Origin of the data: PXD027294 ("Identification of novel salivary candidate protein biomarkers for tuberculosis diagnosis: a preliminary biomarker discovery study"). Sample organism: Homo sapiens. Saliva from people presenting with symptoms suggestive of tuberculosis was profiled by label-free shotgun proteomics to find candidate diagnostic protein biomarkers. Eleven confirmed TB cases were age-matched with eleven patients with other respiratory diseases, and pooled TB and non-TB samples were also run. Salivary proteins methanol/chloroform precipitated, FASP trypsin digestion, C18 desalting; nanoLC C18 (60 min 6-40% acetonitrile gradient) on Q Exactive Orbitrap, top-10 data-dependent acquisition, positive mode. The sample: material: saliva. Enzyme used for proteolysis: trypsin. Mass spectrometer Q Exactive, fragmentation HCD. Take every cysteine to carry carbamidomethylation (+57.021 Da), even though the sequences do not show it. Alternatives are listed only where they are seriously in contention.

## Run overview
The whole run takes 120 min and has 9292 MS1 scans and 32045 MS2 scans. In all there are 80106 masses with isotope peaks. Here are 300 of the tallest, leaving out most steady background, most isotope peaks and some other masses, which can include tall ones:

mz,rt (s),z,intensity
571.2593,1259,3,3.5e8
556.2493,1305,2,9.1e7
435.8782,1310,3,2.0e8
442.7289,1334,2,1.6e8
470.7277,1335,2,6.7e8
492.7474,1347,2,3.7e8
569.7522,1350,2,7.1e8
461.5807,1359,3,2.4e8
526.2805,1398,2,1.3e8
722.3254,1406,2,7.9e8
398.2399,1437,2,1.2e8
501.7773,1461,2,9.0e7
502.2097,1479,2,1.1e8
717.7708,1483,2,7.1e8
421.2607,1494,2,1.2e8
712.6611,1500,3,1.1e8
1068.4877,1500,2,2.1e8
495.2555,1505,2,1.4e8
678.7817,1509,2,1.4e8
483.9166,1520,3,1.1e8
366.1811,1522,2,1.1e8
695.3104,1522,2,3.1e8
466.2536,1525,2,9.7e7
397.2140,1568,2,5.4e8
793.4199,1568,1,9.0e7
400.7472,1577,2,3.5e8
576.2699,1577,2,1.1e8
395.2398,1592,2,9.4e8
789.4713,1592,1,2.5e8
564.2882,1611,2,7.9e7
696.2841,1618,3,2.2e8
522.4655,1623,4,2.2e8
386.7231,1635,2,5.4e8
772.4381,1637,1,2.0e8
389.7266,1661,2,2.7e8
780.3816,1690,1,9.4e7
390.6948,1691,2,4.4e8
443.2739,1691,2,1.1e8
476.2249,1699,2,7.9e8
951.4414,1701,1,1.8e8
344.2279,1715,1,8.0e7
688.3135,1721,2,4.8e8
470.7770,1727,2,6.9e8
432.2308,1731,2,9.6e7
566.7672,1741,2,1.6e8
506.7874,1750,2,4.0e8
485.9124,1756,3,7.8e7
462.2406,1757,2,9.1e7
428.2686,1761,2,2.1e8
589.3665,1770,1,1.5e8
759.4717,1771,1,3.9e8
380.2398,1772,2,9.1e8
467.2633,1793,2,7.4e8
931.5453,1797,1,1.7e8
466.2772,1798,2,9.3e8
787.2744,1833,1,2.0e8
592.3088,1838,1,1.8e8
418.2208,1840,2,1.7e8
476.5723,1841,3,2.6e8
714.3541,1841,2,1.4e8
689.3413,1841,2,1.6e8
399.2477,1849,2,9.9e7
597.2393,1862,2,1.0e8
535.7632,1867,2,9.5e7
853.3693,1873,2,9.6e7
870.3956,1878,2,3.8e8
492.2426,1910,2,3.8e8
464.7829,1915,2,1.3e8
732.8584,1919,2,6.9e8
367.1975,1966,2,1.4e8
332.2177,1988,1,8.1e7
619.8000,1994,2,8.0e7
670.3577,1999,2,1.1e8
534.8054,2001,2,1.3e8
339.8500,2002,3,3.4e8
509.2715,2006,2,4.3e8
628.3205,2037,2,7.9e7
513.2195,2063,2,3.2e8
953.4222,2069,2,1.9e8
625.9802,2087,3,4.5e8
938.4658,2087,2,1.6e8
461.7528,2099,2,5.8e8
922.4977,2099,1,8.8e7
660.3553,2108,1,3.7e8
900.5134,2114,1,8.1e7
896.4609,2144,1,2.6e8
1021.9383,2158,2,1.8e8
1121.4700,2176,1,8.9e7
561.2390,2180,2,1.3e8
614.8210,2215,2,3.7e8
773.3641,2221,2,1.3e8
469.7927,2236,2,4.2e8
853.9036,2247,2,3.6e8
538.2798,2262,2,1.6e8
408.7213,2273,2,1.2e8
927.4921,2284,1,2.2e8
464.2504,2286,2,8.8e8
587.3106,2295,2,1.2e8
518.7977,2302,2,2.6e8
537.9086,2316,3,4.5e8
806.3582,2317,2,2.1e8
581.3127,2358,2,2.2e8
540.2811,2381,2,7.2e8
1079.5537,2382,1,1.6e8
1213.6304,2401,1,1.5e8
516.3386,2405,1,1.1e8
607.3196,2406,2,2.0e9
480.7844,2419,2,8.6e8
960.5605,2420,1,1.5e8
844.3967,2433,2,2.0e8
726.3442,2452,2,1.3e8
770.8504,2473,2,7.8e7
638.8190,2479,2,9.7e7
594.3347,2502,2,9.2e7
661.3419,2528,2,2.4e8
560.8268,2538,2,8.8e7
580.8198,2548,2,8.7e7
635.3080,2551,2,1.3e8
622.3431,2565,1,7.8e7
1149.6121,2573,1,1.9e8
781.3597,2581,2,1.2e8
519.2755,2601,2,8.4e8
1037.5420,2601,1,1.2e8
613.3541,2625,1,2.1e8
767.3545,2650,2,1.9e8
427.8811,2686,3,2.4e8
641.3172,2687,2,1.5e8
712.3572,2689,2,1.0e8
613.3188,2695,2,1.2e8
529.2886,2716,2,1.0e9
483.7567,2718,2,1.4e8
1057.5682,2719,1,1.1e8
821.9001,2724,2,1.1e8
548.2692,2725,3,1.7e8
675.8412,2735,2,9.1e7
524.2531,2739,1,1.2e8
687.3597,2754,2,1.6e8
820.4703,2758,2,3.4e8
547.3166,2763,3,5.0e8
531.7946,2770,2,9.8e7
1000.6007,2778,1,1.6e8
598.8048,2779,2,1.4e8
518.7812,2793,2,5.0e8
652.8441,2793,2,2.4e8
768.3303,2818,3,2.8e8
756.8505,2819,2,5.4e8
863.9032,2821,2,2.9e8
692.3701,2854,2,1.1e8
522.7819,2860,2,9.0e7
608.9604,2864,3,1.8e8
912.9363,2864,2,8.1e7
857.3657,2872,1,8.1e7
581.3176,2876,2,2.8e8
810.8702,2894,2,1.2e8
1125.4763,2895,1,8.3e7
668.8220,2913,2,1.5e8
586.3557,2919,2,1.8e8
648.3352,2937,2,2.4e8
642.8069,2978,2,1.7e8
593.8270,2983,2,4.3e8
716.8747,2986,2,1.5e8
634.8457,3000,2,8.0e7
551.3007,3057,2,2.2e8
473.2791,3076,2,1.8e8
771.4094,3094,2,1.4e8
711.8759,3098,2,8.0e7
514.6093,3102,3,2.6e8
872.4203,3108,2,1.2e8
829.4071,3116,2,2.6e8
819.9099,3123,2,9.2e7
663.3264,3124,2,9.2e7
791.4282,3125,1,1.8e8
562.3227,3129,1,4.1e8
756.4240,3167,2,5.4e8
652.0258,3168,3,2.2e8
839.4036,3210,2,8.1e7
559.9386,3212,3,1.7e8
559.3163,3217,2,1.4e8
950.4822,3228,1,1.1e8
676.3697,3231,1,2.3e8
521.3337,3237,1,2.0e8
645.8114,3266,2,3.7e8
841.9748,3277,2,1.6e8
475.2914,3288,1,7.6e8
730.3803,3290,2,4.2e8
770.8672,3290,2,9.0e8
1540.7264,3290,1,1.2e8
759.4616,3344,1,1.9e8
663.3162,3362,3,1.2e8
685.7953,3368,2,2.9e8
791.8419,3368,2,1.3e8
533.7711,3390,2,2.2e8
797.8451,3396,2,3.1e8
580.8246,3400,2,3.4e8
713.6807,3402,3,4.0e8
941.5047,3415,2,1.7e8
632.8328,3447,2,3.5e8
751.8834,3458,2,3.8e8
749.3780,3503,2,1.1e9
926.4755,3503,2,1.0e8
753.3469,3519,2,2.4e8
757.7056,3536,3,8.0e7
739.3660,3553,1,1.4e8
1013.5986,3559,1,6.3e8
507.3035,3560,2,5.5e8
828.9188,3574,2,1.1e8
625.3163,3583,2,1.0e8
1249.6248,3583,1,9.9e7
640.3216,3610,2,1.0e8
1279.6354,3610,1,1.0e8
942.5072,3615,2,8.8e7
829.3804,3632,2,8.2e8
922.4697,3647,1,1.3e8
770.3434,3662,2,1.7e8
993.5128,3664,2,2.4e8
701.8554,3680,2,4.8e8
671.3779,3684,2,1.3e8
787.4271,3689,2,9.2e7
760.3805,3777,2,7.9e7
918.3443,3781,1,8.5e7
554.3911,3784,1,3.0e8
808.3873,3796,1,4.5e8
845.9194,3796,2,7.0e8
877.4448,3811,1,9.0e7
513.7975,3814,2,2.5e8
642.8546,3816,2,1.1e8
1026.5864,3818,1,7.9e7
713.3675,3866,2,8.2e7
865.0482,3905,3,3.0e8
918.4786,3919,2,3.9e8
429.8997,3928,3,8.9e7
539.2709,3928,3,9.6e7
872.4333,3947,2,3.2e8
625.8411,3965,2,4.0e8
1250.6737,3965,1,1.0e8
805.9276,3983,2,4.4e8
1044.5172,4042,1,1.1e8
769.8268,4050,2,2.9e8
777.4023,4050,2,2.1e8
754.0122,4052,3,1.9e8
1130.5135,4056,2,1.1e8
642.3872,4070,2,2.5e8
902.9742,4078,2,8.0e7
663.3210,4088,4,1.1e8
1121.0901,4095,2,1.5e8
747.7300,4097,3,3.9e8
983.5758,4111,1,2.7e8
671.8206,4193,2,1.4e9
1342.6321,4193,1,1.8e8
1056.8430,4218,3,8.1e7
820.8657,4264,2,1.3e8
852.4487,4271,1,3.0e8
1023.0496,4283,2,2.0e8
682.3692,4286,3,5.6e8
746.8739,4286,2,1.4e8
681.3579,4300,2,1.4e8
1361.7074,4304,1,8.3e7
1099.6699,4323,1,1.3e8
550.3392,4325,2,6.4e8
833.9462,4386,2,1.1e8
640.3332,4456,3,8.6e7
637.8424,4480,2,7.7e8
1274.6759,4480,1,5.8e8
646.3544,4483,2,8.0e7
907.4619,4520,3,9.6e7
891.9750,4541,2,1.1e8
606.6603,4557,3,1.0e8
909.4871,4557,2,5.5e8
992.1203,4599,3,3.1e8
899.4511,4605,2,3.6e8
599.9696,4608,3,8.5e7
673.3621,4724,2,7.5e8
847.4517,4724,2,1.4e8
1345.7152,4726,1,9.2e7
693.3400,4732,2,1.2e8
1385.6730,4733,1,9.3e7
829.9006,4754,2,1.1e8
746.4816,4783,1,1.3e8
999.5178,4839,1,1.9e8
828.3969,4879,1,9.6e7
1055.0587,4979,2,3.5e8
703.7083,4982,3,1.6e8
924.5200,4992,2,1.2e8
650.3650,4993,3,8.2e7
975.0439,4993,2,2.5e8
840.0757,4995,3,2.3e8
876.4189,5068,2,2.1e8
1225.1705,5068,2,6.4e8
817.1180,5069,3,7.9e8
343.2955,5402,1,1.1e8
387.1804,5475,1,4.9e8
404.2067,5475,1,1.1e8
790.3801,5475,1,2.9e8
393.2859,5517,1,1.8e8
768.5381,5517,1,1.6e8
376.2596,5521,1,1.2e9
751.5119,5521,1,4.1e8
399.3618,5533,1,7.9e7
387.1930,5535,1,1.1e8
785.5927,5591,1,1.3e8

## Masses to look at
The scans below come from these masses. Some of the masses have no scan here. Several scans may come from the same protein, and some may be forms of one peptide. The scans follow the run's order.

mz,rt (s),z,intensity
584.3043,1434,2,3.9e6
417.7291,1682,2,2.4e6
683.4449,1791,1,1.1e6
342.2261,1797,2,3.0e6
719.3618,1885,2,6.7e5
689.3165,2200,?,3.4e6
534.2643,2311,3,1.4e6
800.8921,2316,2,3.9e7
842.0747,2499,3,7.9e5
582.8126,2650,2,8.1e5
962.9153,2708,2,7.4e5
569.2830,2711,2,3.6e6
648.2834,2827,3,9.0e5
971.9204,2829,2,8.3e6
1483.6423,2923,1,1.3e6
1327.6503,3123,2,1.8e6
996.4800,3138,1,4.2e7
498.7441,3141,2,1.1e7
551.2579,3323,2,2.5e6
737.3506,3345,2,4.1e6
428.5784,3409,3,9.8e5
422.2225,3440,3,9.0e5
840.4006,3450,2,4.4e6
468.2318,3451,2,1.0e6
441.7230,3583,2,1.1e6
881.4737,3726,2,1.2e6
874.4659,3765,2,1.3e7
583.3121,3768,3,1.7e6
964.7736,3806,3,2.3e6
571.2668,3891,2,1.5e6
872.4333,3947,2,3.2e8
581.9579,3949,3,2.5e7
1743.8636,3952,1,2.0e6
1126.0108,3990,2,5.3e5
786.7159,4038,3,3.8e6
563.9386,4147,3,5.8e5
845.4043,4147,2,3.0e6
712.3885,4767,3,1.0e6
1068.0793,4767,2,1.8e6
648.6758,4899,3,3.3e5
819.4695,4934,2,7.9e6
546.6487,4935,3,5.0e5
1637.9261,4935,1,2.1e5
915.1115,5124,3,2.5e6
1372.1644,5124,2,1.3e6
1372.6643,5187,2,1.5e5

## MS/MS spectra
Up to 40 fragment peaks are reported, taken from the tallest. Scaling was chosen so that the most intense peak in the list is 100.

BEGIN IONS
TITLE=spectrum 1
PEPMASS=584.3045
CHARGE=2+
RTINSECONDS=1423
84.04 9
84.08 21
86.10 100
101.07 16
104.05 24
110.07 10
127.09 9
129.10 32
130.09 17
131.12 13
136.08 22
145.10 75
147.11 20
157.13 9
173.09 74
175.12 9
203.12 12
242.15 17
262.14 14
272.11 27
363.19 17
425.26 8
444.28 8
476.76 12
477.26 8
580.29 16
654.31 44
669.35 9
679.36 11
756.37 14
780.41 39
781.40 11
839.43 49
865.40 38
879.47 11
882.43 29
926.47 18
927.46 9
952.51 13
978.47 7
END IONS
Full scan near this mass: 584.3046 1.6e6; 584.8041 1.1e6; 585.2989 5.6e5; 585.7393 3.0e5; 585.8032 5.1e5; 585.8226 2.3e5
Sequence: (carb)-TAIGKAGYTDK
Probability correct: 50%
Other contenders: TAIGK(carb)AGYTDK, probability 40%; other, probability 10%
The doubt is over which residue is modified.
Source protein: Alpha-enolase (ENO1, P06733)
Labelled peaks (best match):
* 147.11 = y1
* 262.14 = y2
* 363.19 = y3
* 654.31 = y6
* 839.43 = y8
* 952.51 = y9
* 476.76 = y9++
* 129.10 = y1-H2O
* 130.09 = y1-NH3
* 242.15 = int AIG
* 84.08 = immonium K-NH3
* 86.10 = immonium L/I
* 136.08 = immonium Y

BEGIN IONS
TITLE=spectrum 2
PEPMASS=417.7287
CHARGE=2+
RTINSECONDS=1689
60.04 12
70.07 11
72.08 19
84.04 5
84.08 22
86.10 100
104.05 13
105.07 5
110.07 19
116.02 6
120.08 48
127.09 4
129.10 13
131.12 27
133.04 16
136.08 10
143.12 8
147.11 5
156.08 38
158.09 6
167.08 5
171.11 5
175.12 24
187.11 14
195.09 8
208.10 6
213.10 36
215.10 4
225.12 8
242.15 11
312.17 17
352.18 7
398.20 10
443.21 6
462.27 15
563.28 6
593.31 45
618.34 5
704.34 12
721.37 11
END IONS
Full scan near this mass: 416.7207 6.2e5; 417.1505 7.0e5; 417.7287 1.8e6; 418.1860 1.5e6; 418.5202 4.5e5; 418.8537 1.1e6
Sequence: LQMSSLR
Probability correct: 90%
Source protein: Immunoglobulin heavy variable 3-64D (IGHV3-64D, A0A0J9YX35)
Labelled peaks:
* 175.12 = y1
* 462.27 = y4
* 593.31 = y5
* 721.37 = y6
* 242.15 = b2
* 158.09 = y1-NH3
* 704.34 = y6-NH3
* 352.18 = y6-H2O++
* 225.12 = b2-NH3
* 60.04 = immonium S
* 84.04 = immonium Q-NH3
* 86.10 = immonium L/I
* 104.05 = immonium M

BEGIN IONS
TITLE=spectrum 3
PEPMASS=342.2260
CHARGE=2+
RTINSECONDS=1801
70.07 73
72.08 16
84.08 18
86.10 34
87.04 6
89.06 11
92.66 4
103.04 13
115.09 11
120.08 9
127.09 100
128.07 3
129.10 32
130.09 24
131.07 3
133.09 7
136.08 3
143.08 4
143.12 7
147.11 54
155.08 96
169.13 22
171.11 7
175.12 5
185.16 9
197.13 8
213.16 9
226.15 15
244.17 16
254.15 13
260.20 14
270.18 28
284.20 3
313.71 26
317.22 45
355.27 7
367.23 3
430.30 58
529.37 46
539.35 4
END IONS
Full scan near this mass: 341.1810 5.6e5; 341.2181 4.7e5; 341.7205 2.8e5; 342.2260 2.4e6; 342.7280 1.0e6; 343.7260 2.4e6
Sequence: GPVLGLK
Probability correct: 99%
Source protein: Prosaposin (PSAP, P07602)
Labelled peaks:
* 147.11 = y1
* 260.20 = y2
* 317.22 = y3
* 430.30 = y4
* 529.37 = y5
* 313.71 = y6++
* 155.08 = b2
* 254.15 = b3
* 367.23 = b4
* 129.10 = y1-H2O
* 130.09 = y1-NH3
* 127.09 = a2
* 226.15 = a3
* 143.12 = int LG-CO
* 169.13 = int PV-CO
* 171.11 = int LG
* 185.16 = int VL-CO
* 197.13 = int PV
* 213.16 = int VL
* 270.18 = int VLG
* 284.20 = int LGL
* 70.07 = immonium P
* 72.08 = immonium V
* 84.08 = immonium K-NH3
* 86.10 = immonium L/I

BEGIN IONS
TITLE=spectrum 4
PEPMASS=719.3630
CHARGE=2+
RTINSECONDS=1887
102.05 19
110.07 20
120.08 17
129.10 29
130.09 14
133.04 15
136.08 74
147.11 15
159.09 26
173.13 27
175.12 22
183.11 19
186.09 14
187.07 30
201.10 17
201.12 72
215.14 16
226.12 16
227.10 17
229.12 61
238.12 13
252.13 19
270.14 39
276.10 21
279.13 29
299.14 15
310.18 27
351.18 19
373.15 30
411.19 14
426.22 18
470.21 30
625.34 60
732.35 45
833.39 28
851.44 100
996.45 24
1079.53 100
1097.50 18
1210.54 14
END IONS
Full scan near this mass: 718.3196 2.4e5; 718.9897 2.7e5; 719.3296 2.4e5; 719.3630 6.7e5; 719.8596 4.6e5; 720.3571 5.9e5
Sequence: VTSAPMPEPQAPGR
Probability correct: 85%
Other contenders: other, probability 15%
Source protein: Immunoglobulin heavy constant mu (IGHM, P01871) (or a close relative)
Labelled peaks:
* 175.12 = y1
* 625.34 = y6
* 851.44 = y8
* 426.22 = y8++
* 1079.53 = y10
* 201.12 = b2
* 183.11 = b2-H2O
* 270.14 = b3-H2O
* 173.13 = a2
* 226.12 = int APG
* 102.05 = immonium E

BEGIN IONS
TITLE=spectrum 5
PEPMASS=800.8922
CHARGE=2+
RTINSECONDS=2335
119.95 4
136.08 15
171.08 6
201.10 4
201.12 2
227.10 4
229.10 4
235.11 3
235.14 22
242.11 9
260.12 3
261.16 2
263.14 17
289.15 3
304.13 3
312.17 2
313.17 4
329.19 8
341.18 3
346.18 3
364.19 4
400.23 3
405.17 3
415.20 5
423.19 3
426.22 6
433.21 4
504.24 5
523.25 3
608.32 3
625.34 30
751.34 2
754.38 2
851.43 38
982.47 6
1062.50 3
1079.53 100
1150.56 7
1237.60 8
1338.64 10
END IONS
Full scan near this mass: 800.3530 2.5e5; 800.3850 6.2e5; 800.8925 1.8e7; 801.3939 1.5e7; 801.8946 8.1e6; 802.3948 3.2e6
Compared with scan 4, the neutral mass is about 163.06 Da heavier. Shared peaks include scan 4's y6, y8, y8++ and y10. Moved by the same mass: scan 4's b2 to 364.19 (b3 here).
Sequence: YVTSAPMPEPQAPGR
Probability correct: 99%
Source protein: Immunoglobulin heavy constant mu (IGHM, P01871) (or a close relative)
Labelled peaks:
* 329.19 = y3
* 400.23 = y4
* 625.34 = y6
* 754.38 = y7
* 851.43 = y8
* 426.22 = y8++
* 982.47 = y9
* 1079.53 = y10
* 1150.56 = y11
* 1237.60 = y12
* 1338.64 = y13
* 263.14 = b2
* 364.19 = b3
* 312.17 = y3-NH3
* 608.32 = y6-NH3
* 1062.50 = y10-NH3
* 346.18 = b3-H2O
* 433.21 = b4-H2O
* 504.24 = b5-H2O
* 235.14 = a2
* 201.10 = int PM-CO
* 201.12 = int VT
* 227.10 = int PE
* 229.10 = int PM
* 242.11 = int TSA-H2O
* 260.12 = int TSA
* 523.25 = int PEPQA
* 136.08 = immonium Y

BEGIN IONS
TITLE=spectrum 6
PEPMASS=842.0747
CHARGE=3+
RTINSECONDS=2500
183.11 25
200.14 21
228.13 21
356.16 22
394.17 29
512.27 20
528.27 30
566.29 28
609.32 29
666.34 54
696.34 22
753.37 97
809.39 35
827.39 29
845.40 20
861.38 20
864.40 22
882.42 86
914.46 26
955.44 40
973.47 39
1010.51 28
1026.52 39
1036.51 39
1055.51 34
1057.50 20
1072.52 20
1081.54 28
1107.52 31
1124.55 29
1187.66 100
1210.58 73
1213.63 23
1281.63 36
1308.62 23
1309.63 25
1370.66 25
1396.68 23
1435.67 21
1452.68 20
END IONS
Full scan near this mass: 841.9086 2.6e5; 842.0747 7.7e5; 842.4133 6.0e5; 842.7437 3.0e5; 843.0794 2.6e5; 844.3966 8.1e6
Sequence: unassigned

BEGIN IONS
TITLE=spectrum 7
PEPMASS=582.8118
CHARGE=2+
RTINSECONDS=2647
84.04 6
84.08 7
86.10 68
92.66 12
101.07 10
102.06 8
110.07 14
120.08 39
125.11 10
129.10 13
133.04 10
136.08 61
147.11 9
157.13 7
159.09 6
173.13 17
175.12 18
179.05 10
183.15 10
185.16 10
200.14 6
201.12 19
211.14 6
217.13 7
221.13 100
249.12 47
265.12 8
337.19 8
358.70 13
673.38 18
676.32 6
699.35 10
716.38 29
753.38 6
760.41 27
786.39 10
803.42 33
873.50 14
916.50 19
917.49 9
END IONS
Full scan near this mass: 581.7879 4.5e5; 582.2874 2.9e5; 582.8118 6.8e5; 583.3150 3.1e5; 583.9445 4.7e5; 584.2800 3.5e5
Sequence: TFISPIK(carb)CR
Probability correct: 90%
Source protein: Complement C3 (C3, P01024)
Labelled peaks:
* 175.12 = y1
* 716.38 = y5
* 358.70 = y5++
* 803.42 = y6
* 916.50 = y7
* 249.12 = b2
* 699.35 = y5-NH3
* 786.39 = y6-NH3
* 221.13 = a2
* 173.13 = int IS-CO
* 183.15 = int PI-CO
* 201.12 = int IS
* 211.14 = int PI
* 86.10 = immonium L/I
* 120.08 = immonium F
* 133.04 = immonium C(cam)

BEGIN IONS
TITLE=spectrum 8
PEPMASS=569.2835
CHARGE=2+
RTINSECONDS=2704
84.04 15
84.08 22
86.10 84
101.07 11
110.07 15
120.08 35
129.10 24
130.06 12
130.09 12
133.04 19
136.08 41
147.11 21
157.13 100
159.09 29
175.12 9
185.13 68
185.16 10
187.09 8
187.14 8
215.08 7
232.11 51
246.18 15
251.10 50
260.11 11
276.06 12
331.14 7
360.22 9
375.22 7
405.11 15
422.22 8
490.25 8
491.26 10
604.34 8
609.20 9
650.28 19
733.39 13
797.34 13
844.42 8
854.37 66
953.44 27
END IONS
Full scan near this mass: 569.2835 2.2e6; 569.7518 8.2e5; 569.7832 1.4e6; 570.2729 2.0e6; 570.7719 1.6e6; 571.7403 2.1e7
Sequence: ALVGFCDEVK
Probability correct: 99%
Source protein: Prosaposin (PSAP, P07602)
Labelled peaks:
* 147.11 = y1
* 246.18 = y2
* 375.22 = y3
* 490.25 = y4
* 650.28 = y5
* 797.34 = y6
* 854.37 = y7
* 953.44 = y8
* 185.13 = b2
* 129.10 = y1-H2O
* 130.09 = y1-NH3
* 157.13 = a2
* 276.06 = int CD
* 405.11 = int CDE
* 84.04 = immonium E-H2O
* 84.08 = immonium K-NH3
* 86.10 = immonium L/I
* 120.08 = immonium F
* 133.04 = immonium C(cam)

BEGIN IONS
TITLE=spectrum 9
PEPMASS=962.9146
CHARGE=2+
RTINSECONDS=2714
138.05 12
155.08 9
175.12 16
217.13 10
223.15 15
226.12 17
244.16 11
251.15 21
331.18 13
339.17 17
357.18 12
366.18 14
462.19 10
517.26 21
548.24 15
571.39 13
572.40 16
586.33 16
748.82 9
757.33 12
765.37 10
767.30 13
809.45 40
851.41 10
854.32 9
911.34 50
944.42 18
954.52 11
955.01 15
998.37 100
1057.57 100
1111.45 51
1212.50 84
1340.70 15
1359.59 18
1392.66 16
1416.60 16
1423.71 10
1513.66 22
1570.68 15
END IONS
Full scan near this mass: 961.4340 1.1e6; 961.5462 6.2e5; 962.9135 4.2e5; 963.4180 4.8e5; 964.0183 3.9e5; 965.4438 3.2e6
Sequence: D(-h2o)GVTGPGFTLSGSCCQGSR
Probability correct: 70%
Other contenders: DGVT(-h2o)GPGFTLSGSCCQGSR, probability 15%; other, probability 15%
The doubt is over which residue is modified.
Source protein: Ly6/PLAUR domain-containing protein 3 (LYPD3, O95274)
Labelled peaks (best match):
* 175.12 = y1
* 767.30 = y6
* 854.32 = y7
* 911.34 = y8
* 998.37 = y9
* 1111.45 = y10
* 1212.50 = y11
* 1359.59 = y12
* 1416.60 = y13
* 1513.66 = y14
* 757.33 = y14++
* 1570.68 = y15
* 748.82 = y14-NH3++
* 548.24 = b7-H2O
* 226.12 = a3
* 155.08 = int GP

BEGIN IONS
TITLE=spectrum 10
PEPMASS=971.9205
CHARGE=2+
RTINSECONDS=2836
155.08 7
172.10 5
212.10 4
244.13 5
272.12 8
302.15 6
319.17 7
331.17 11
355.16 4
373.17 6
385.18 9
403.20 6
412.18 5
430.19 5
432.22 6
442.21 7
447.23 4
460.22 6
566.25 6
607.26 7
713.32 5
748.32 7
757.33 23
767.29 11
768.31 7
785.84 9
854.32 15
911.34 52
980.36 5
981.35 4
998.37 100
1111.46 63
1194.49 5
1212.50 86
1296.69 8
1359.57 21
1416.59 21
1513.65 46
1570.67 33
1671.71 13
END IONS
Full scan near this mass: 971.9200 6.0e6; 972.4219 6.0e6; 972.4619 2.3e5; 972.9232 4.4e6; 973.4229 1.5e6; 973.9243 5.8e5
Sequence: DGVTGPGFTLSGSCCQGSR
Probability correct: 99%
Source protein: Ly6/PLAUR domain-containing protein 3 (LYPD3, O95274)
Labelled peaks:
* 319.17 = y3
* 447.23 = y4
* 607.26 = y5
* 767.29 = y6
* 854.32 = y7
* 911.34 = y8
* 998.37 = y9
* 1111.46 = y10
* 1212.50 = y11
* 1359.57 = y12
* 1416.59 = y13
* 1513.65 = y14
* 757.33 = y14++
* 1570.67 = y15
* 785.84 = y15++
* 1671.71 = y16
* 272.12 = b3
* 373.17 = b4
* 430.19 = b5
* 302.15 = y3-NH3
* 980.36 = y9-H2O
* 981.35 = y9-NH3
* 1194.49 = y11-H2O
* 748.32 = y14-H2O++
* 355.16 = b4-H2O
* 412.18 = b5-H2O
* 566.25 = b7-H2O
* 713.32 = b8-H2O
* 244.13 = a3
* 212.10 = int GPG
* 403.20 = int PGFT

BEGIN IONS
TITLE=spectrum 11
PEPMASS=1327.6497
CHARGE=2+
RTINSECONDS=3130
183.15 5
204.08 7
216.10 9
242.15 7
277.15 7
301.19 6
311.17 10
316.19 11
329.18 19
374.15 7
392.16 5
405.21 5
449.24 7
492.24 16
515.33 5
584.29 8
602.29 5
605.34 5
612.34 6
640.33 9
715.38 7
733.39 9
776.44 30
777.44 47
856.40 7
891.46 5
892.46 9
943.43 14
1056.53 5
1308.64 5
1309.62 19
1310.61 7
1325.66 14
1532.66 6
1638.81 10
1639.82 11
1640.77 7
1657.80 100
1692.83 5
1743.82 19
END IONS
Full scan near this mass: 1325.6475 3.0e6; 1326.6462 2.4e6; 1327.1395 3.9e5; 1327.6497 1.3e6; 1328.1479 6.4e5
Sequence: NTLYLQMNSLRAEDTAVYYCAR at M+2
Probability correct: 60%
Other contenders: other, probability 40%
Source protein: Immunoglobulin heavy variable 3-74 (IGHV3-74, A0A0B4J1X5) (or a close relative), if the peptide is right
Labelled peaks:
* 216.10 = b2
* 329.18 = b3
* 492.24 = b4
* 605.34 = b5
* 733.39 = b6
* 311.17 = b3-H2O
* 715.38 = b6-H2O
* 301.19 = a3

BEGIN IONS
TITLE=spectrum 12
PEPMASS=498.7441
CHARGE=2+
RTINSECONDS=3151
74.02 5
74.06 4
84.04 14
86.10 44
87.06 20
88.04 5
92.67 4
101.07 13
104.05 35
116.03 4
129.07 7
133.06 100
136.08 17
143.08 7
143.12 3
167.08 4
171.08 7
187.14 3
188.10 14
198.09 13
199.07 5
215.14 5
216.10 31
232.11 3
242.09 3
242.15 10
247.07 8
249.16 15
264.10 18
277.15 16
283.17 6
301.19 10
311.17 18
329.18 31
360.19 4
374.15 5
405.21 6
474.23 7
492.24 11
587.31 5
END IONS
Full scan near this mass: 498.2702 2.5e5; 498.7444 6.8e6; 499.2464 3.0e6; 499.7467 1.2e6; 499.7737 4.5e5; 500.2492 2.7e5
Sequence: NTLYLQMN
Probability correct: 99%
Source protein: Immunoglobulin heavy variable 3-74 (IGHV3-74, A0A0B4J1X5) (or a close relative)
Labelled peaks:
* 133.06 = y1
* 264.10 = y2
* 216.10 = b2
* 329.18 = b3
* 492.24 = b4
* 116.03 = y1-NH3
* 247.07 = y2-NH3
* 374.15 = y3-H2O
* 198.09 = b2-H2O
* 199.07 = b2-NH3
* 311.17 = b3-H2O
* 474.23 = b4-H2O
* 587.31 = b5-H2O
* 87.06 = a1
* 188.10 = a2
* 301.19 = a3
* 187.14 = int TL-CO
* 215.14 = int TL
* 242.15 = int LQ
* 249.16 = int LY-CO
* 277.15 = int LY
* 405.21 = int YLQ
* 74.06 = immonium T
* 84.04 = immonium Q-NH3
* 86.10 = immonium L/I
* 101.07 = immonium Q
* 104.05 = immonium M
* 136.08 = immonium Y

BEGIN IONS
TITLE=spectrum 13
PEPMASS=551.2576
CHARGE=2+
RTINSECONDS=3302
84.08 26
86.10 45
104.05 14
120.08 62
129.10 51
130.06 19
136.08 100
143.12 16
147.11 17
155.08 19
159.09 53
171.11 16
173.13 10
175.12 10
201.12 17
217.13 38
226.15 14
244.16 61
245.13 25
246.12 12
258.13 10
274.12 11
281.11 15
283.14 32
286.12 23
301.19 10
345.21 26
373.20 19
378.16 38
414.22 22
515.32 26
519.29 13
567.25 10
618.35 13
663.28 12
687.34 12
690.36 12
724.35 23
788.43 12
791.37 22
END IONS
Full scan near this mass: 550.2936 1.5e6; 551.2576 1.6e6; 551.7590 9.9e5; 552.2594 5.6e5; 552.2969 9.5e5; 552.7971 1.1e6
Sequence: YFKPGMPFD
Probability correct: 70%
Other contenders: other, probability 30%
Source protein: Complement C3 (C3, P01024), if the peptide is right
Labelled peaks:
* 281.11 = y2
* 378.16 = y3
* 663.28 = y6
* 791.37 = y7
* 724.35 = b6
* 283.14 = a2
* 286.12 = int PGM
* 414.22 = int KPGM
* 84.08 = immonium K-NH3
* 104.05 = immonium M
* 120.08 = immonium F
* 136.08 = immonium Y

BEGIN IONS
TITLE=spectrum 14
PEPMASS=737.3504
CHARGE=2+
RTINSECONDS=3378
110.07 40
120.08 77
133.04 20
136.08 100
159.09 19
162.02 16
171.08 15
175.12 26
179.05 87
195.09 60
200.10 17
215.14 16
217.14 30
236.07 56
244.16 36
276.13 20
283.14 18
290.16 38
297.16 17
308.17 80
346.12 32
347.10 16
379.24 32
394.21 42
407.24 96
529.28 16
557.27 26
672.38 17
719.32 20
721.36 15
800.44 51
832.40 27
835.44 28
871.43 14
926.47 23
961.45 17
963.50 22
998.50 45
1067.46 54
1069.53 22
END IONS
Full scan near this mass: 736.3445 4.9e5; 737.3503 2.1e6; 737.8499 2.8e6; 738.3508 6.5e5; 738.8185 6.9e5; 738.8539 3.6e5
Sequence: STDTAYMELSSLR
Probability correct: 80%
Other contenders: other, probability 20%
Source protein: Immunoglobulin heavy variable 1-24 (IGHV1-24, A0A0C4DH33) (or a close relative), if the peptide is right
Labelled peaks:
* 175.12 = y1
* 835.44 = y7
* 998.50 = y8
* 1069.53 = y9
* 171.08 = b2-H2O
* 136.08 = immonium Y

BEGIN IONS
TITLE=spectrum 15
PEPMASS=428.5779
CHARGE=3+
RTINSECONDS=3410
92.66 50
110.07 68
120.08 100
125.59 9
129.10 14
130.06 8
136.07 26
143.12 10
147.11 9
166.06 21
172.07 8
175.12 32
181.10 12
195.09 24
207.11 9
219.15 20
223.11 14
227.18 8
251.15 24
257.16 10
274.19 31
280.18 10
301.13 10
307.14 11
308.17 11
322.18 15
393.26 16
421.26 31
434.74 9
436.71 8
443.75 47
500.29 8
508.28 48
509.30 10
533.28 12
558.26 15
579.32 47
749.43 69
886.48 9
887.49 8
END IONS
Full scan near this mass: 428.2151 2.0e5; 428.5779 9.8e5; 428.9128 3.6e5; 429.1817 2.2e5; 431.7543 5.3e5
Sequence: NGLIHGIASFVR
Probability correct: 99%
Source protein: Neutrophil elastase (ELANE, P08246)
Labelled peaks:
* 175.12 = y1
* 274.19 = y2
* 421.26 = y3
* 508.28 = y4
* 579.32 = y5
* 749.43 = y7
* 886.48 = y8
* 443.75 = y8++
* 500.29 = y9++
* 172.07 = b2
* 434.74 = y8-H2O++
* 257.16 = a3
* 195.09 = int HG
* 227.18 = int LI
* 251.15 = int IH
* 308.17 = int IHG
* 110.07 = immonium H
* 120.08 = immonium F

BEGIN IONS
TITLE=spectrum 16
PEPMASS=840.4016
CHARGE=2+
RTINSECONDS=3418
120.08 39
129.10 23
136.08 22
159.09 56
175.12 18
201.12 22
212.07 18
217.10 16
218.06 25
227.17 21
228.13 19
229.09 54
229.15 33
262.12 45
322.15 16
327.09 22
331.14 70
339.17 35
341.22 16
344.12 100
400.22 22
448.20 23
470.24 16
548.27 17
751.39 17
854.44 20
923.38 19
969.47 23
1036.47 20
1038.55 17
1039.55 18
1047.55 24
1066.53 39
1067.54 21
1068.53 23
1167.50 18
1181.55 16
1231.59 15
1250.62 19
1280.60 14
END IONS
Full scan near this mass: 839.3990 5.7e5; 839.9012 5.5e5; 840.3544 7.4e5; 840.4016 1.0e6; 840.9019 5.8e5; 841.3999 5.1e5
Sequence: IDK(carb)LMIEMDGTENK
Probability correct: 40%
Other contenders: other, probability 60%
Source protein: Alpha-enolase (ENO1, P06733), if the peptide is right
Labelled peaks:
* 548.27 = y5
* 923.38 = y8
* 1036.47 = y9
* 1167.50 = y10
* 1280.60 = y11
* 400.22 = b3
* 129.10 = y1-H2O
* 201.12 = a2

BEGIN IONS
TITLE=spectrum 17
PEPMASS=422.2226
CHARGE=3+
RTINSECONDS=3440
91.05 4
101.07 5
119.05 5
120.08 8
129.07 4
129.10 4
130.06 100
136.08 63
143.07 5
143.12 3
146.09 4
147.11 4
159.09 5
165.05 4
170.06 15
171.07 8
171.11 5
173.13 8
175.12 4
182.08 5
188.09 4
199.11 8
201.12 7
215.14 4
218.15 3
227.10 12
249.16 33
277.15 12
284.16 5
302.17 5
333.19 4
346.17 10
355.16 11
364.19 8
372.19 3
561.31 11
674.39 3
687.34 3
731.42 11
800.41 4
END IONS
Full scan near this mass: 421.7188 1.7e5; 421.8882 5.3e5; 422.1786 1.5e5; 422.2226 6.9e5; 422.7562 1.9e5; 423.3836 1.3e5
Sequence: YLSLTPEQWK
Probability correct: 65%
Other contenders: other, probability 35%
Source protein: Immunoglobulin lambda constant 2 (IGLC2, P0DOY2) (or a close relative), if the peptide is right
Labelled peaks:
* 147.11 = y1
* 333.19 = y2
* 687.34 = y5
* 277.15 = b2
* 364.19 = b3
* 129.10 = y1-H2O
* 346.17 = b3-H2O
* 249.16 = a2
* 284.16 = int SLT-H2O
* 302.17 = int SLT
* 355.16 = int PEQ
* 101.07 = immonium Q
* 136.08 = immonium Y
* 159.09 = immonium W

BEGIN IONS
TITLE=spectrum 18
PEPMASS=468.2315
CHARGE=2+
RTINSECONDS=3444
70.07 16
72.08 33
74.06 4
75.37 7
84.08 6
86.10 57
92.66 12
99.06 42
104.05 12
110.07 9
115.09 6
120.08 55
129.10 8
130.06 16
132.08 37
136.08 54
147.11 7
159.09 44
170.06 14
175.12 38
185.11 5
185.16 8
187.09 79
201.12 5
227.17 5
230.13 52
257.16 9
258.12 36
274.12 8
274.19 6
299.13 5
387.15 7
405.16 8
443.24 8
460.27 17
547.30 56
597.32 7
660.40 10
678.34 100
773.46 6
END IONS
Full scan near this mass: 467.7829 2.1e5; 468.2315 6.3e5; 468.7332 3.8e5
Sequence: AWMSWVR
Probability correct: 99%
Source protein: Immunoglobulin heavy variable 3-15 (IGHV3-15, A0A0B4J1V0)
Labelled peaks:
* 175.12 = y1
* 274.19 = y2
* 460.27 = y3
* 547.30 = y4
* 678.34 = y5
* 258.12 = b2
* 257.16 = y2-NH3
* 443.24 = y3-NH3
* 230.13 = a2
* 274.12 = int SW
* 387.15 = int WMS-H2O
* 405.16 = int WMS
* 72.08 = immonium V
* 104.05 = immonium M
* 159.09 = immonium W

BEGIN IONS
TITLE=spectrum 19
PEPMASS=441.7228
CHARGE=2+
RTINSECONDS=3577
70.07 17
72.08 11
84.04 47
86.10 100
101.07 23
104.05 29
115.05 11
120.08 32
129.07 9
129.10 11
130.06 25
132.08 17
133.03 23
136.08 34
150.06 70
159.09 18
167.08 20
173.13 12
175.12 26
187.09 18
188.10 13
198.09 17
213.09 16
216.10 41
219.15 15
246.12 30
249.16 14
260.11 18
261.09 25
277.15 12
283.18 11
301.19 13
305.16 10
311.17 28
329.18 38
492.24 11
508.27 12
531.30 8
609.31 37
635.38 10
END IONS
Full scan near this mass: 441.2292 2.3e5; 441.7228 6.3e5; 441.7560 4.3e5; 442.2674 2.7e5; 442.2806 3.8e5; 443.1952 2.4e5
Against scan 12, this peptide measures about 114.04 Da lighter. Shared peaks include that scan's b2, b3 and b4. Shifted by that mass: that scan's y2 to 150.06 (y1 here).
Sequence: NTLYLQM
Probability correct: 95%
Source protein: Immunoglobulin heavy variable 3-74 (IGHV3-74, A0A0B4J1X5) (or a close relative)
Labelled peaks:
* 150.06 = y1
* 216.10 = b2
* 329.18 = b3
* 492.24 = b4
* 260.11 = y2-H2O
* 261.09 = y2-NH3
* 198.09 = b2-H2O
* 311.17 = b3-H2O
* 188.10 = a2
* 301.19 = a3
* 249.16 = int LY-CO
* 277.15 = int LY
* 84.04 = immonium Q-NH3
* 86.10 = immonium L/I
* 101.07 = immonium Q
* 104.05 = immonium M
* 136.08 = immonium Y

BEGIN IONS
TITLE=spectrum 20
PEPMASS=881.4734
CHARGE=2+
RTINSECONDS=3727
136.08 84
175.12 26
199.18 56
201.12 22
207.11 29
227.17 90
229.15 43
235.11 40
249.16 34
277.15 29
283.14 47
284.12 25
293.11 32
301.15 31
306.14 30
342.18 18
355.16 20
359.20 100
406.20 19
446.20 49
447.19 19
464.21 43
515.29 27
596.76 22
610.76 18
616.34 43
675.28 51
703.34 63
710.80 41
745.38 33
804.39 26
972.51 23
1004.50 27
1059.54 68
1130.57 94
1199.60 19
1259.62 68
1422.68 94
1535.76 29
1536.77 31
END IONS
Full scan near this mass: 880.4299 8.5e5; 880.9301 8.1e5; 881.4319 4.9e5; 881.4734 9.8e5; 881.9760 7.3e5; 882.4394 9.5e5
Sequence: no peptide assigned

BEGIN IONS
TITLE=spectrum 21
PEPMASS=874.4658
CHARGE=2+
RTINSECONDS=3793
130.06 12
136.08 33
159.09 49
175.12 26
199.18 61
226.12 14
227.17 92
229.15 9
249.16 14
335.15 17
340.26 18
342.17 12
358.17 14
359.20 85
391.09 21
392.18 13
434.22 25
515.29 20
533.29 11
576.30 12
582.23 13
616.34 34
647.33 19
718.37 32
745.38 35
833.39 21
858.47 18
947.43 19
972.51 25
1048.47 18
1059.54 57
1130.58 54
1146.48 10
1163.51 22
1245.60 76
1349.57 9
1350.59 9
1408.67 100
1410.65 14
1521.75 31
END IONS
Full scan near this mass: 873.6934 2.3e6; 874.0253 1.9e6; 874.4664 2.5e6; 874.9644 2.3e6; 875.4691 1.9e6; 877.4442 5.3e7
Sequence: LLIYDASNLETGVPSR
Probability correct: 99%
Source protein: Immunoglobulin kappa variable 1-33 (IGKV1-33, P01594)
Labelled peaks:
* 175.12 = y1
* 359.20 = y3
* 515.29 = y5
* 616.34 = y6
* 745.38 = y7
* 858.47 = y8
* 972.51 = y9
* 1059.54 = y10
* 1130.58 = y11
* 1245.60 = y12
* 1408.67 = y13
* 1521.75 = y14
* 227.17 = b2
* 340.26 = b3
* 342.17 = y3-NH3
* 199.18 = a2
* 392.18 = int IYD
* 136.08 = immonium Y

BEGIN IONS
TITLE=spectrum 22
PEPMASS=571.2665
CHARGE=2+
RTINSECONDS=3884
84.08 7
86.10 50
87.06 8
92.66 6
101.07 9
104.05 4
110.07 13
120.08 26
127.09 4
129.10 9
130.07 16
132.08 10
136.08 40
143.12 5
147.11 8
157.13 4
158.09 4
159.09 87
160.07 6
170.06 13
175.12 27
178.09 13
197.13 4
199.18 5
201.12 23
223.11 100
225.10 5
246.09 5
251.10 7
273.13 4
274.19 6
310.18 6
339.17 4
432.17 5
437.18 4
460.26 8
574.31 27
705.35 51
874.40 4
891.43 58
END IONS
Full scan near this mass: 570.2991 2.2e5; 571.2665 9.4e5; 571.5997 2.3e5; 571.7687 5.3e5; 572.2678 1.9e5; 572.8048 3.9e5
Sequence: SYYMHWVR
Probability correct: 90%
Source protein: Immunoglobulin heavy variable 1-46 (IGHV1-46, P01743)
Labelled peaks:
* 175.12 = y1
* 274.19 = y2
* 460.26 = y3
* 891.43 = y6
* 251.10 = b2
* 158.09 = y1-NH3
* 874.40 = y6-NH3
* 223.11 = a2
* 432.17 = int YMH
* 104.05 = immonium M
* 110.07 = immonium H
* 136.08 = immonium Y
* 159.09 = immonium W

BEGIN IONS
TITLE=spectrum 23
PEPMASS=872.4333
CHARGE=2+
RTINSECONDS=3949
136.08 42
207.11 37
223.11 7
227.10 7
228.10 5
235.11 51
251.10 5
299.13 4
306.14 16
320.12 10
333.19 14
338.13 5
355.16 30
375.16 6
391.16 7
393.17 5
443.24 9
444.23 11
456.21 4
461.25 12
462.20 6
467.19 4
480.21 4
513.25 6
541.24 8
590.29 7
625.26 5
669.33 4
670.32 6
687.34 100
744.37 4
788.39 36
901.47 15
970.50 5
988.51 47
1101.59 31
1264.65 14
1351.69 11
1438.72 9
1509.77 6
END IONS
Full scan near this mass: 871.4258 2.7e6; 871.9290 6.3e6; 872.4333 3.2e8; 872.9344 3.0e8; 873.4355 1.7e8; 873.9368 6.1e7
Sequence: YAASSYLSLTPEQWK
Probability correct: 99%
Source protein: Immunoglobulin lambda constant 2 (IGLC2, P0DOY2) (or a close relative)
Labelled peaks:
* 333.19 = y2
* 461.25 = y3
* 590.29 = y4
* 687.34 = y5
* 788.39 = y6
* 901.47 = y7
* 988.51 = y8
* 1101.59 = y9
* 1264.65 = y10
* 1351.69 = y11
* 1438.72 = y12
* 1509.77 = y13
* 235.11 = b2
* 306.14 = b3
* 393.17 = b4
* 480.21 = b5
* 443.24 = y3-H2O
* 669.33 = y5-H2O
* 670.32 = y5-NH3
* 970.50 = y8-H2O
* 375.16 = b4-H2O
* 462.20 = b5-H2O
* 625.26 = b6-H2O
* 207.11 = a2
* 223.11 = int SY-CO
* 227.10 = int PE
* 251.10 = int SY
* 320.12 = int SSY-H2O
* 338.13 = int SSY
* 355.16 = int PEQ
* 456.21 = int TPEQ
* 541.24 = int PEQW
* 136.08 = immonium Y

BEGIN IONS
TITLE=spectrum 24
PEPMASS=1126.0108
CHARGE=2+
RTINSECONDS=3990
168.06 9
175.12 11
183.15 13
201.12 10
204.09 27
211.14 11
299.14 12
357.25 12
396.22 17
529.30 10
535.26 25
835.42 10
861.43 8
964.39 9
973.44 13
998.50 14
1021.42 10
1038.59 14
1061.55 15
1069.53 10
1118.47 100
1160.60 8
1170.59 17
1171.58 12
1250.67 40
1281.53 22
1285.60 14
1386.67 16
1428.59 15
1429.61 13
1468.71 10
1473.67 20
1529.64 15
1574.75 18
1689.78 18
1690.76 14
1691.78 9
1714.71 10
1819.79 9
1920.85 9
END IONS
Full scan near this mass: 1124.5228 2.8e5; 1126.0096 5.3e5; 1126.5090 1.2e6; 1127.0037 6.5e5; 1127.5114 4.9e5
Sequence: VTMTEDTSTDTAYMELSSLR
Probability correct: 99%
Source protein: Immunoglobulin heavy variable 1-24 (IGHV1-24, A0A0C4DH33)
Labelled peaks:
* 175.12 = y1
* 835.42 = y7
* 998.50 = y8
* 1069.53 = y9
* 1170.59 = y10
* 1285.60 = y11
* 1386.67 = y12
* 1473.67 = y13
* 1574.75 = y14
* 1689.78 = y15
* 201.12 = b2
* 1529.64 = b14-H2O
Another precursor seems to contribute: YYPLGQTFYPGPGCDSLCR (2+), giving y4 535.26, y8 964.39, y9 1021.42, y10 1118.47, y11 1281.53, y12 1428.59, y15 1714.71

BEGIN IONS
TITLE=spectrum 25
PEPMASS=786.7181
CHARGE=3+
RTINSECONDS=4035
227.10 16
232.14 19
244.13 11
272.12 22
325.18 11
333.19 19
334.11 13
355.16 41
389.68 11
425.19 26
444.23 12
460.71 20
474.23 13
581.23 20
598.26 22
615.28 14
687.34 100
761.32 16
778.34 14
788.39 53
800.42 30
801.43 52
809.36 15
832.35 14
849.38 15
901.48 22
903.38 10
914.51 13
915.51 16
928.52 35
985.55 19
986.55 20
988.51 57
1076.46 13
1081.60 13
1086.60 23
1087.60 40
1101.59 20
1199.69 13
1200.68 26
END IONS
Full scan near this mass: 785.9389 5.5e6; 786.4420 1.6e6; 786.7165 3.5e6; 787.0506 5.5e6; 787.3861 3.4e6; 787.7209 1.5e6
Against scan 23, this peptide measures about 614.28 Da heavier. The peaks in common include scan 23's y2, y5, y6, y7, y8 and y9. Shifted by that mass: scan 23's b2 to 849.38 (b7 here).
Sequence: QSNNK(carb)YAASSYLSLTPEQWK
Probability correct: 80%
Other contenders: (carb)-QSNNKYAASSYLSLTPEQWK, probability 10%
The doubt is over which residue is modified.
Source protein: Immunoglobulin lambda constant 2 (IGLC2, P0DOY2) (or a close relative)
Labelled peaks (best match):
* 333.19 = y2
* 687.34 = y5
* 788.39 = y6
* 901.48 = y7
* 988.51 = y8
* 1101.59 = y9
* 615.28 = b5
* 778.34 = b6
* 389.68 = b6++
* 849.38 = b7
* 425.19 = b7++
* 460.71 = b8++
* 598.26 = b5-NH3
* 761.32 = b6-NH3
* 832.35 = b7-NH3
* 1076.46 = b10-H2O
* 227.10 = int PE
* 355.16 = int PEQ

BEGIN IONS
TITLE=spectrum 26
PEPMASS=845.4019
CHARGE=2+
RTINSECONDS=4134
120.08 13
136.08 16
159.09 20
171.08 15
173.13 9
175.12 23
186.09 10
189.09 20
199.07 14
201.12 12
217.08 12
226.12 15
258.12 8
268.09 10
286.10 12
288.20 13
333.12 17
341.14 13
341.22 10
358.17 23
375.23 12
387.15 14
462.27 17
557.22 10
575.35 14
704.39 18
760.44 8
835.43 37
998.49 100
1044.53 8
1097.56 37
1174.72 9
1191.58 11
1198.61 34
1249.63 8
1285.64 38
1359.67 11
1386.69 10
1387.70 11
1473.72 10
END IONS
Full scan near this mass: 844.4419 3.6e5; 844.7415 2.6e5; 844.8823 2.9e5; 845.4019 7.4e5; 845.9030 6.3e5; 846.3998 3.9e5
Sequence: DTSTSTVYMELSSLR
Probability correct: 99%
Source protein: Immunoglobulin heavy variable 1-46 (IGHV1-46, P01743)
Labelled peaks:
* 175.12 = y1
* 288.20 = y2
* 375.23 = y3
* 462.27 = y4
* 575.35 = y5
* 704.39 = y6
* 835.43 = y7
* 998.49 = y8
* 1097.56 = y9
* 1198.61 = y10
* 1285.64 = y11
* 1386.69 = y12
* 1473.72 = y13
* 217.08 = b2
* 199.07 = b2-H2O
* 286.10 = b3-H2O
* 387.15 = b4-H2O
* 189.09 = a2
* 173.13 = int TV-CO
* 201.12 = int TV
* 136.08 = immonium Y
* 1387.70 = y12 M+1

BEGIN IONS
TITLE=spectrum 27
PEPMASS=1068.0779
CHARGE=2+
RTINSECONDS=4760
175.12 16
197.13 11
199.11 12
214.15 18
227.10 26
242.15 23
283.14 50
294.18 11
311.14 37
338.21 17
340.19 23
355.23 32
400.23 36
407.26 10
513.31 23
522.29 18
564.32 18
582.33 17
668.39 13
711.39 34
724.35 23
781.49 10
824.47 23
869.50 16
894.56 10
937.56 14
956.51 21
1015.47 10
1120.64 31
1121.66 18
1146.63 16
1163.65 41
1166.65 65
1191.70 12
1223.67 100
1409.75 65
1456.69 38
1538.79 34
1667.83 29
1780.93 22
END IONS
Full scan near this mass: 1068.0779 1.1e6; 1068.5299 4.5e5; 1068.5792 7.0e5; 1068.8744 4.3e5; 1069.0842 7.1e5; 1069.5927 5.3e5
Sequence: QLLLEEWGPLSGGLELPQR
Probability correct: 99%
Source protein: F-box only protein 50 (NCCRP1, Q6ZVX7)
Labelled peaks:
* 175.12 = y1
* 400.23 = y3
* 513.31 = y4
* 956.51 = y9
* 1166.65 = y11
* 1223.67 = y12
* 1409.75 = y13
* 1538.79 = y14
* 1667.83 = y15
* 1780.93 = y16
* 242.15 = b2
* 355.23 = b3
* 338.21 = b3-NH3
* 214.15 = a2
* 340.19 = int ELP

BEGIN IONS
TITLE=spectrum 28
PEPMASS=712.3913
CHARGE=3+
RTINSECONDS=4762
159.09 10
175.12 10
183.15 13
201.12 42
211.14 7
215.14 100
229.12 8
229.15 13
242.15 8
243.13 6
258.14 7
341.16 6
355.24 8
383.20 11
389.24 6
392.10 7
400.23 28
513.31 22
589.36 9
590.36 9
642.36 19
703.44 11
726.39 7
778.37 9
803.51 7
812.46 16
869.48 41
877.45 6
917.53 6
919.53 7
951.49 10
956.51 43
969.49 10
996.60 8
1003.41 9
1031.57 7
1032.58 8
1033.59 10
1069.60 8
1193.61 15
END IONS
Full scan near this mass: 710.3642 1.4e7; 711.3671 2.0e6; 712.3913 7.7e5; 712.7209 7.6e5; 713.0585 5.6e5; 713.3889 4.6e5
The same neutral mass as scan 27, in a different charge state and at about the same time. Recurring here: that scan's b2, b3, y1, y3, y4 and y9.
Sequence: QLLLEEWGPLSGGLELPQR
Probability correct: 99%
Source protein: F-box only protein 50 (NCCRP1, Q6ZVX7)
Labelled peaks:
* 175.12 = y1
* 400.23 = y3
* 513.31 = y4
* 642.36 = y5
* 812.46 = y7
* 869.48 = y8
* 956.51 = y9
* 1069.60 = y10
* 242.15 = b2
* 355.24 = b3
* 726.39 = b6
* 969.49 = b8
* 383.20 = y3-NH3
* 951.49 = b8-H2O
* 183.15 = int PL-CO
* 201.12 = int LS
* 211.14 = int PL
* 215.14 = int LE-CO
* 243.13 = int LE
* 258.14 = int LSG
* 341.16 = int WGP
* 159.09 = immonium W

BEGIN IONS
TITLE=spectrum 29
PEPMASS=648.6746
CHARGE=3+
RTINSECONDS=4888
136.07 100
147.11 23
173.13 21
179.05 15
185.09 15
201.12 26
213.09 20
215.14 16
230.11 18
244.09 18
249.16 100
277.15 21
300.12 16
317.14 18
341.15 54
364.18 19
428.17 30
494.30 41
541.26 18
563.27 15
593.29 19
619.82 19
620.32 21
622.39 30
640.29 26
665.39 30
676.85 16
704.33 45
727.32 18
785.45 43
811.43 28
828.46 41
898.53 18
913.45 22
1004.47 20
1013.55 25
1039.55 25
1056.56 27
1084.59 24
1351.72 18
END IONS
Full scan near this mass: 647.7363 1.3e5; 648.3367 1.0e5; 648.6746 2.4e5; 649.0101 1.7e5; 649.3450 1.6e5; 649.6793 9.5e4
Sequence: not identified

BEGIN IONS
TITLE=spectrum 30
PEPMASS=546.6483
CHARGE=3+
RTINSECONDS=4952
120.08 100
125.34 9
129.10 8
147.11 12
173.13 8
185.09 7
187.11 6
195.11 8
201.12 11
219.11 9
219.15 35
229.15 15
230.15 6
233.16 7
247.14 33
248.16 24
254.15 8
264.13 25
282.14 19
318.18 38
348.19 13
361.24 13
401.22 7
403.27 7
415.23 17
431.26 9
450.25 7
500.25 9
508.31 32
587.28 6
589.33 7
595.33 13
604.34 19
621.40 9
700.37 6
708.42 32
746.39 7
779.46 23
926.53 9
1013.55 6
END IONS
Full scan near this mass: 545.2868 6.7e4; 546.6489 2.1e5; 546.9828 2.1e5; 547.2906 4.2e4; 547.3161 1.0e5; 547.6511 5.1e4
Sequence: VFAIPPSFASIFLTK
Probability correct: 99%
Source protein: Immunoglobulin heavy constant mu (IGHM, P01871) (or a close relative)
Labelled peaks:
* 147.11 = y1
* 248.16 = y2
* 361.24 = y3
* 508.31 = y4
* 621.40 = y5
* 708.42 = y6
* 779.46 = y7
* 926.53 = y8
* 1013.55 = y9
* 604.34 = y11++
* 247.14 = b2
* 318.18 = b3
* 431.26 = b4
* 129.10 = y1-H2O
* 230.15 = y2-H2O
* 595.33 = y11-H2O++
* 219.15 = a2
* 403.27 = a4
* 173.13 = int SI-CO
* 185.09 = int PS
* 195.11 = int PP
* 201.12 = int SI
* 219.11 = int FA
* 264.13 = int PPS-H2O
* 282.14 = int PPS
* 348.19 = int SIF
* 500.25 = int PPSFA
* 587.28 = int PPSFAS
* 120.08 = immonium F

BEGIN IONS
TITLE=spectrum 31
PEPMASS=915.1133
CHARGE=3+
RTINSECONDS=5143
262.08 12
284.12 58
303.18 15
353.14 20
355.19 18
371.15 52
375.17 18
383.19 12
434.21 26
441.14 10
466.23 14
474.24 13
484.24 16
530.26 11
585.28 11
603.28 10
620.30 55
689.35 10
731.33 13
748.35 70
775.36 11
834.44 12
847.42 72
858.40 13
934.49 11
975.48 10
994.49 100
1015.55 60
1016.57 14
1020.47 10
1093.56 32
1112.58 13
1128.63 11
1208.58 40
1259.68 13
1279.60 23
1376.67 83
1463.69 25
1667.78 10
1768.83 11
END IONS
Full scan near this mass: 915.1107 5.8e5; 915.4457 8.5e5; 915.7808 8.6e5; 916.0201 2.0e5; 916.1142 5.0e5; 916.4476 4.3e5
Sequence: ESATITCLVTGFSPADVFVQWMQR
Probability correct: 99%
Source protein: Immunoglobulin heavy constant mu (IGHM, P01871) (or a close relative)
Labelled peaks:
* 303.18 = y2
* 434.21 = y3
* 620.30 = y4
* 748.35 = y5
* 847.42 = y6
* 994.49 = y7
* 1093.56 = y8
* 1208.58 = y9
* 1279.60 = y10
* 1376.67 = y11
* 1463.69 = y12
* 1667.78 = y14
* 1768.83 = y15
* 975.48 = b9
* 731.33 = y5-NH3
* 371.15 = b4-H2O
* 484.24 = b5-H2O
* 585.28 = b6-H2O
* 858.40 = b8-H2O
* 262.08 = int TC
* 284.12 = int PAD
* 375.17 = int ITC
* 383.19 = int PADV
* 474.24 = int TCLV
* 530.26 = int PADVF

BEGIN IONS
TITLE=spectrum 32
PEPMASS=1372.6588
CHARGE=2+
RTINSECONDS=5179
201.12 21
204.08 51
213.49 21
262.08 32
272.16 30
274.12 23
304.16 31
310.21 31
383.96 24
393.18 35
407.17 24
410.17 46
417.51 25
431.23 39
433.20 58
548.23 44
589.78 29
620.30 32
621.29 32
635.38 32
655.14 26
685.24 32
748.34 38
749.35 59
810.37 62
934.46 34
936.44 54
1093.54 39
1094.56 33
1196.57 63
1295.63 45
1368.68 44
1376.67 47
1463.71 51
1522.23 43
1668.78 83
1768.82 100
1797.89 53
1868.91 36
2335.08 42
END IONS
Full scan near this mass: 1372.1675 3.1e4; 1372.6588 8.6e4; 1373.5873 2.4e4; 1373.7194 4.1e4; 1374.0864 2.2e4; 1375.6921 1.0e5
Sequence: ESATITCLVTGFSPADVFVQWMQ(deam)R
Probability correct: 45%
Other contenders: ESATITCLVTGFSPADVFVQ(deam)WMQR, probability 25%; other, probability 30%
The doubt is over which residue is modified.
Source protein: Immunoglobulin heavy constant mu (IGHM, P01871) (or a close relative), if the peptide is right
Labelled peaks (best match):
* 304.16 = y2
* 621.29 = y4
* 749.35 = y5
* 1094.56 = y8
* 1668.78 = y14
* 1868.91 = y16

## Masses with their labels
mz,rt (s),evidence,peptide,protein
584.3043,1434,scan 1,(carb)-TAIGKAGYTDK (site uncertain),ENO1
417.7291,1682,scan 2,LQMSSLR,IGHV3-64D
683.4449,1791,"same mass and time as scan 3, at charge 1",GPVLGLK,PSAP
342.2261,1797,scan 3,GPVLGLK,PSAP
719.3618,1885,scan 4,VTSAPMPEPQAPGR,IGHM (or a close relative)
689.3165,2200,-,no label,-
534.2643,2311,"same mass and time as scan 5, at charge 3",YVTSAPMPEPQAPGR,IGHM (or a close relative)
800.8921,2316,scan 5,YVTSAPMPEPQAPGR,IGHM (or a close relative)
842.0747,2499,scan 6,no label,-
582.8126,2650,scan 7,TFISPIK(carb)CR,C3
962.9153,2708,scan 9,D(-h2o)GVTGPGFTLSGSCCQGSR (site uncertain),LYPD3
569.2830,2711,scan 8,ALVGFCDEVK,PSAP
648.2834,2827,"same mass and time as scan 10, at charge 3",DGVTGPGFTLSGSCCQGSR,LYPD3
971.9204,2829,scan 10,DGVTGPGFTLSGSCCQGSR,LYPD3
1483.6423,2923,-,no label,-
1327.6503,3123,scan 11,NTLYLQMNSLRAEDTAVYYCAR at M+2 (uncertain),"IGHV3-74 (or a close relative), if the peptide is right"
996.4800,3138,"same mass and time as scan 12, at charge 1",NTLYLQMN,IGHV3-74 (or a close relative)
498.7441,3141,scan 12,NTLYLQMN,IGHV3-74 (or a close relative)
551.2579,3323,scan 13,YFKPGMPFD (uncertain),"C3, if the peptide is right"
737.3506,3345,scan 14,STDTAYMELSSLR (uncertain),"IGHV1-24 (or a close relative), if the peptide is right"
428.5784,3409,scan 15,NGLIHGIASFVR,ELANE
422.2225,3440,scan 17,YLSLTPEQWK (uncertain),"IGLC2 (or a close relative), if the peptide is right"
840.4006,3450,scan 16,IDK(carb)LMIEMDGTENK (only a guess),"ENO1, if the peptide is right"
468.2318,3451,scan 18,AWMSWVR,IGHV3-15
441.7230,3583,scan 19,NTLYLQM,IGHV3-74 (or a close relative)
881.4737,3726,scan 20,no label,-
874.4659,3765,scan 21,LLIYDASNLETGVPSR,IGKV1-33
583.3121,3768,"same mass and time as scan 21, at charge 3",LLIYDASNLETGVPSR,IGKV1-33
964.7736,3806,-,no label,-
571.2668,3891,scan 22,SYYMHWVR,IGHV1-46
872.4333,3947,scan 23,YAASSYLSLTPEQWK,IGLC2 (or a close relative)
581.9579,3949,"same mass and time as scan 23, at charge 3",YAASSYLSLTPEQWK,IGLC2 (or a close relative)
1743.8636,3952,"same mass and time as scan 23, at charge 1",YAASSYLSLTPEQWK,IGLC2 (or a close relative)
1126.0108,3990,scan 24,VTMTEDTSTDTAYMELSSLR,IGHV1-24
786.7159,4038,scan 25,QSNNK(carb)YAASSYLSLTPEQWK (site uncertain),IGLC2 (or a close relative)
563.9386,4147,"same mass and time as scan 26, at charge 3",DTSTSTVYMELSSLR,IGHV1-46
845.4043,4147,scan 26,DTSTSTVYMELSSLR,IGHV1-46
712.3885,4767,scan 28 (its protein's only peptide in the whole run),QLLLEEWGPLSGGLELPQR,NCCRP1 (rests on one peptide)
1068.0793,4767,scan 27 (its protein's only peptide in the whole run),QLLLEEWGPLSGGLELPQR,NCCRP1 (rests on one peptide)
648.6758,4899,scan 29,no label,-
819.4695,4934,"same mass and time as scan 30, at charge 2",VFAIPPSFASIFLTK,IGHM (or a close relative)
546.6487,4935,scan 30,VFAIPPSFASIFLTK,IGHM (or a close relative)
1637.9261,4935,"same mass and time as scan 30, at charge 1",VFAIPPSFASIFLTK,IGHM (or a close relative)
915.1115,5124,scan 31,ESATITCLVTGFSPADVFVQWMQR,IGHM (or a close relative)
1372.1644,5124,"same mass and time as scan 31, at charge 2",ESATITCLVTGFSPADVFVQWMQR,IGHM (or a close relative)
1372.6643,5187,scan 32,ESATITCLVTGFSPADVFVQWMQ(deam)R (only a guess),"IGHM (or a close relative), if the peptide is right"

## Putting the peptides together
- Scans 3 and 8: 2 peptides of Prosaposin (PSAP, P07602). These scans cover residues 17-23 and 266-275 of its 524 residues.
- Scans 4, 5, 30 and 31: 4 peptides of Immunoglobulin heavy constant mu (IGHM, P01871). These scans cover residues 224-238, 345-368 and 377-391 of its 474 residues. Each could also come from a close relative. Scan 32 may belong here too.
- Scans 12 and 19: 2 peptides of Immunoglobulin heavy variable 3-74 (IGHV3-74, A0A0B4J1X5). These scans cover residues 96-103 of its 117 residues. Each could also come from a close relative. Scan 11 may belong here too.
- Scans 22 and 26: 2 peptides of Immunoglobulin heavy variable 1-46 (IGHV1-46, P01743). These scans cover residues 50-57 and 92-106 of its 117 residues.
- Scans 23 and 25: 2 peptides of Immunoglobulin lambda constant 2 (IGLC2, P0DOY2). These scans cover residues 61-80 of its 106 residues. Each could also come from a close relative. Scan 17 may belong here too.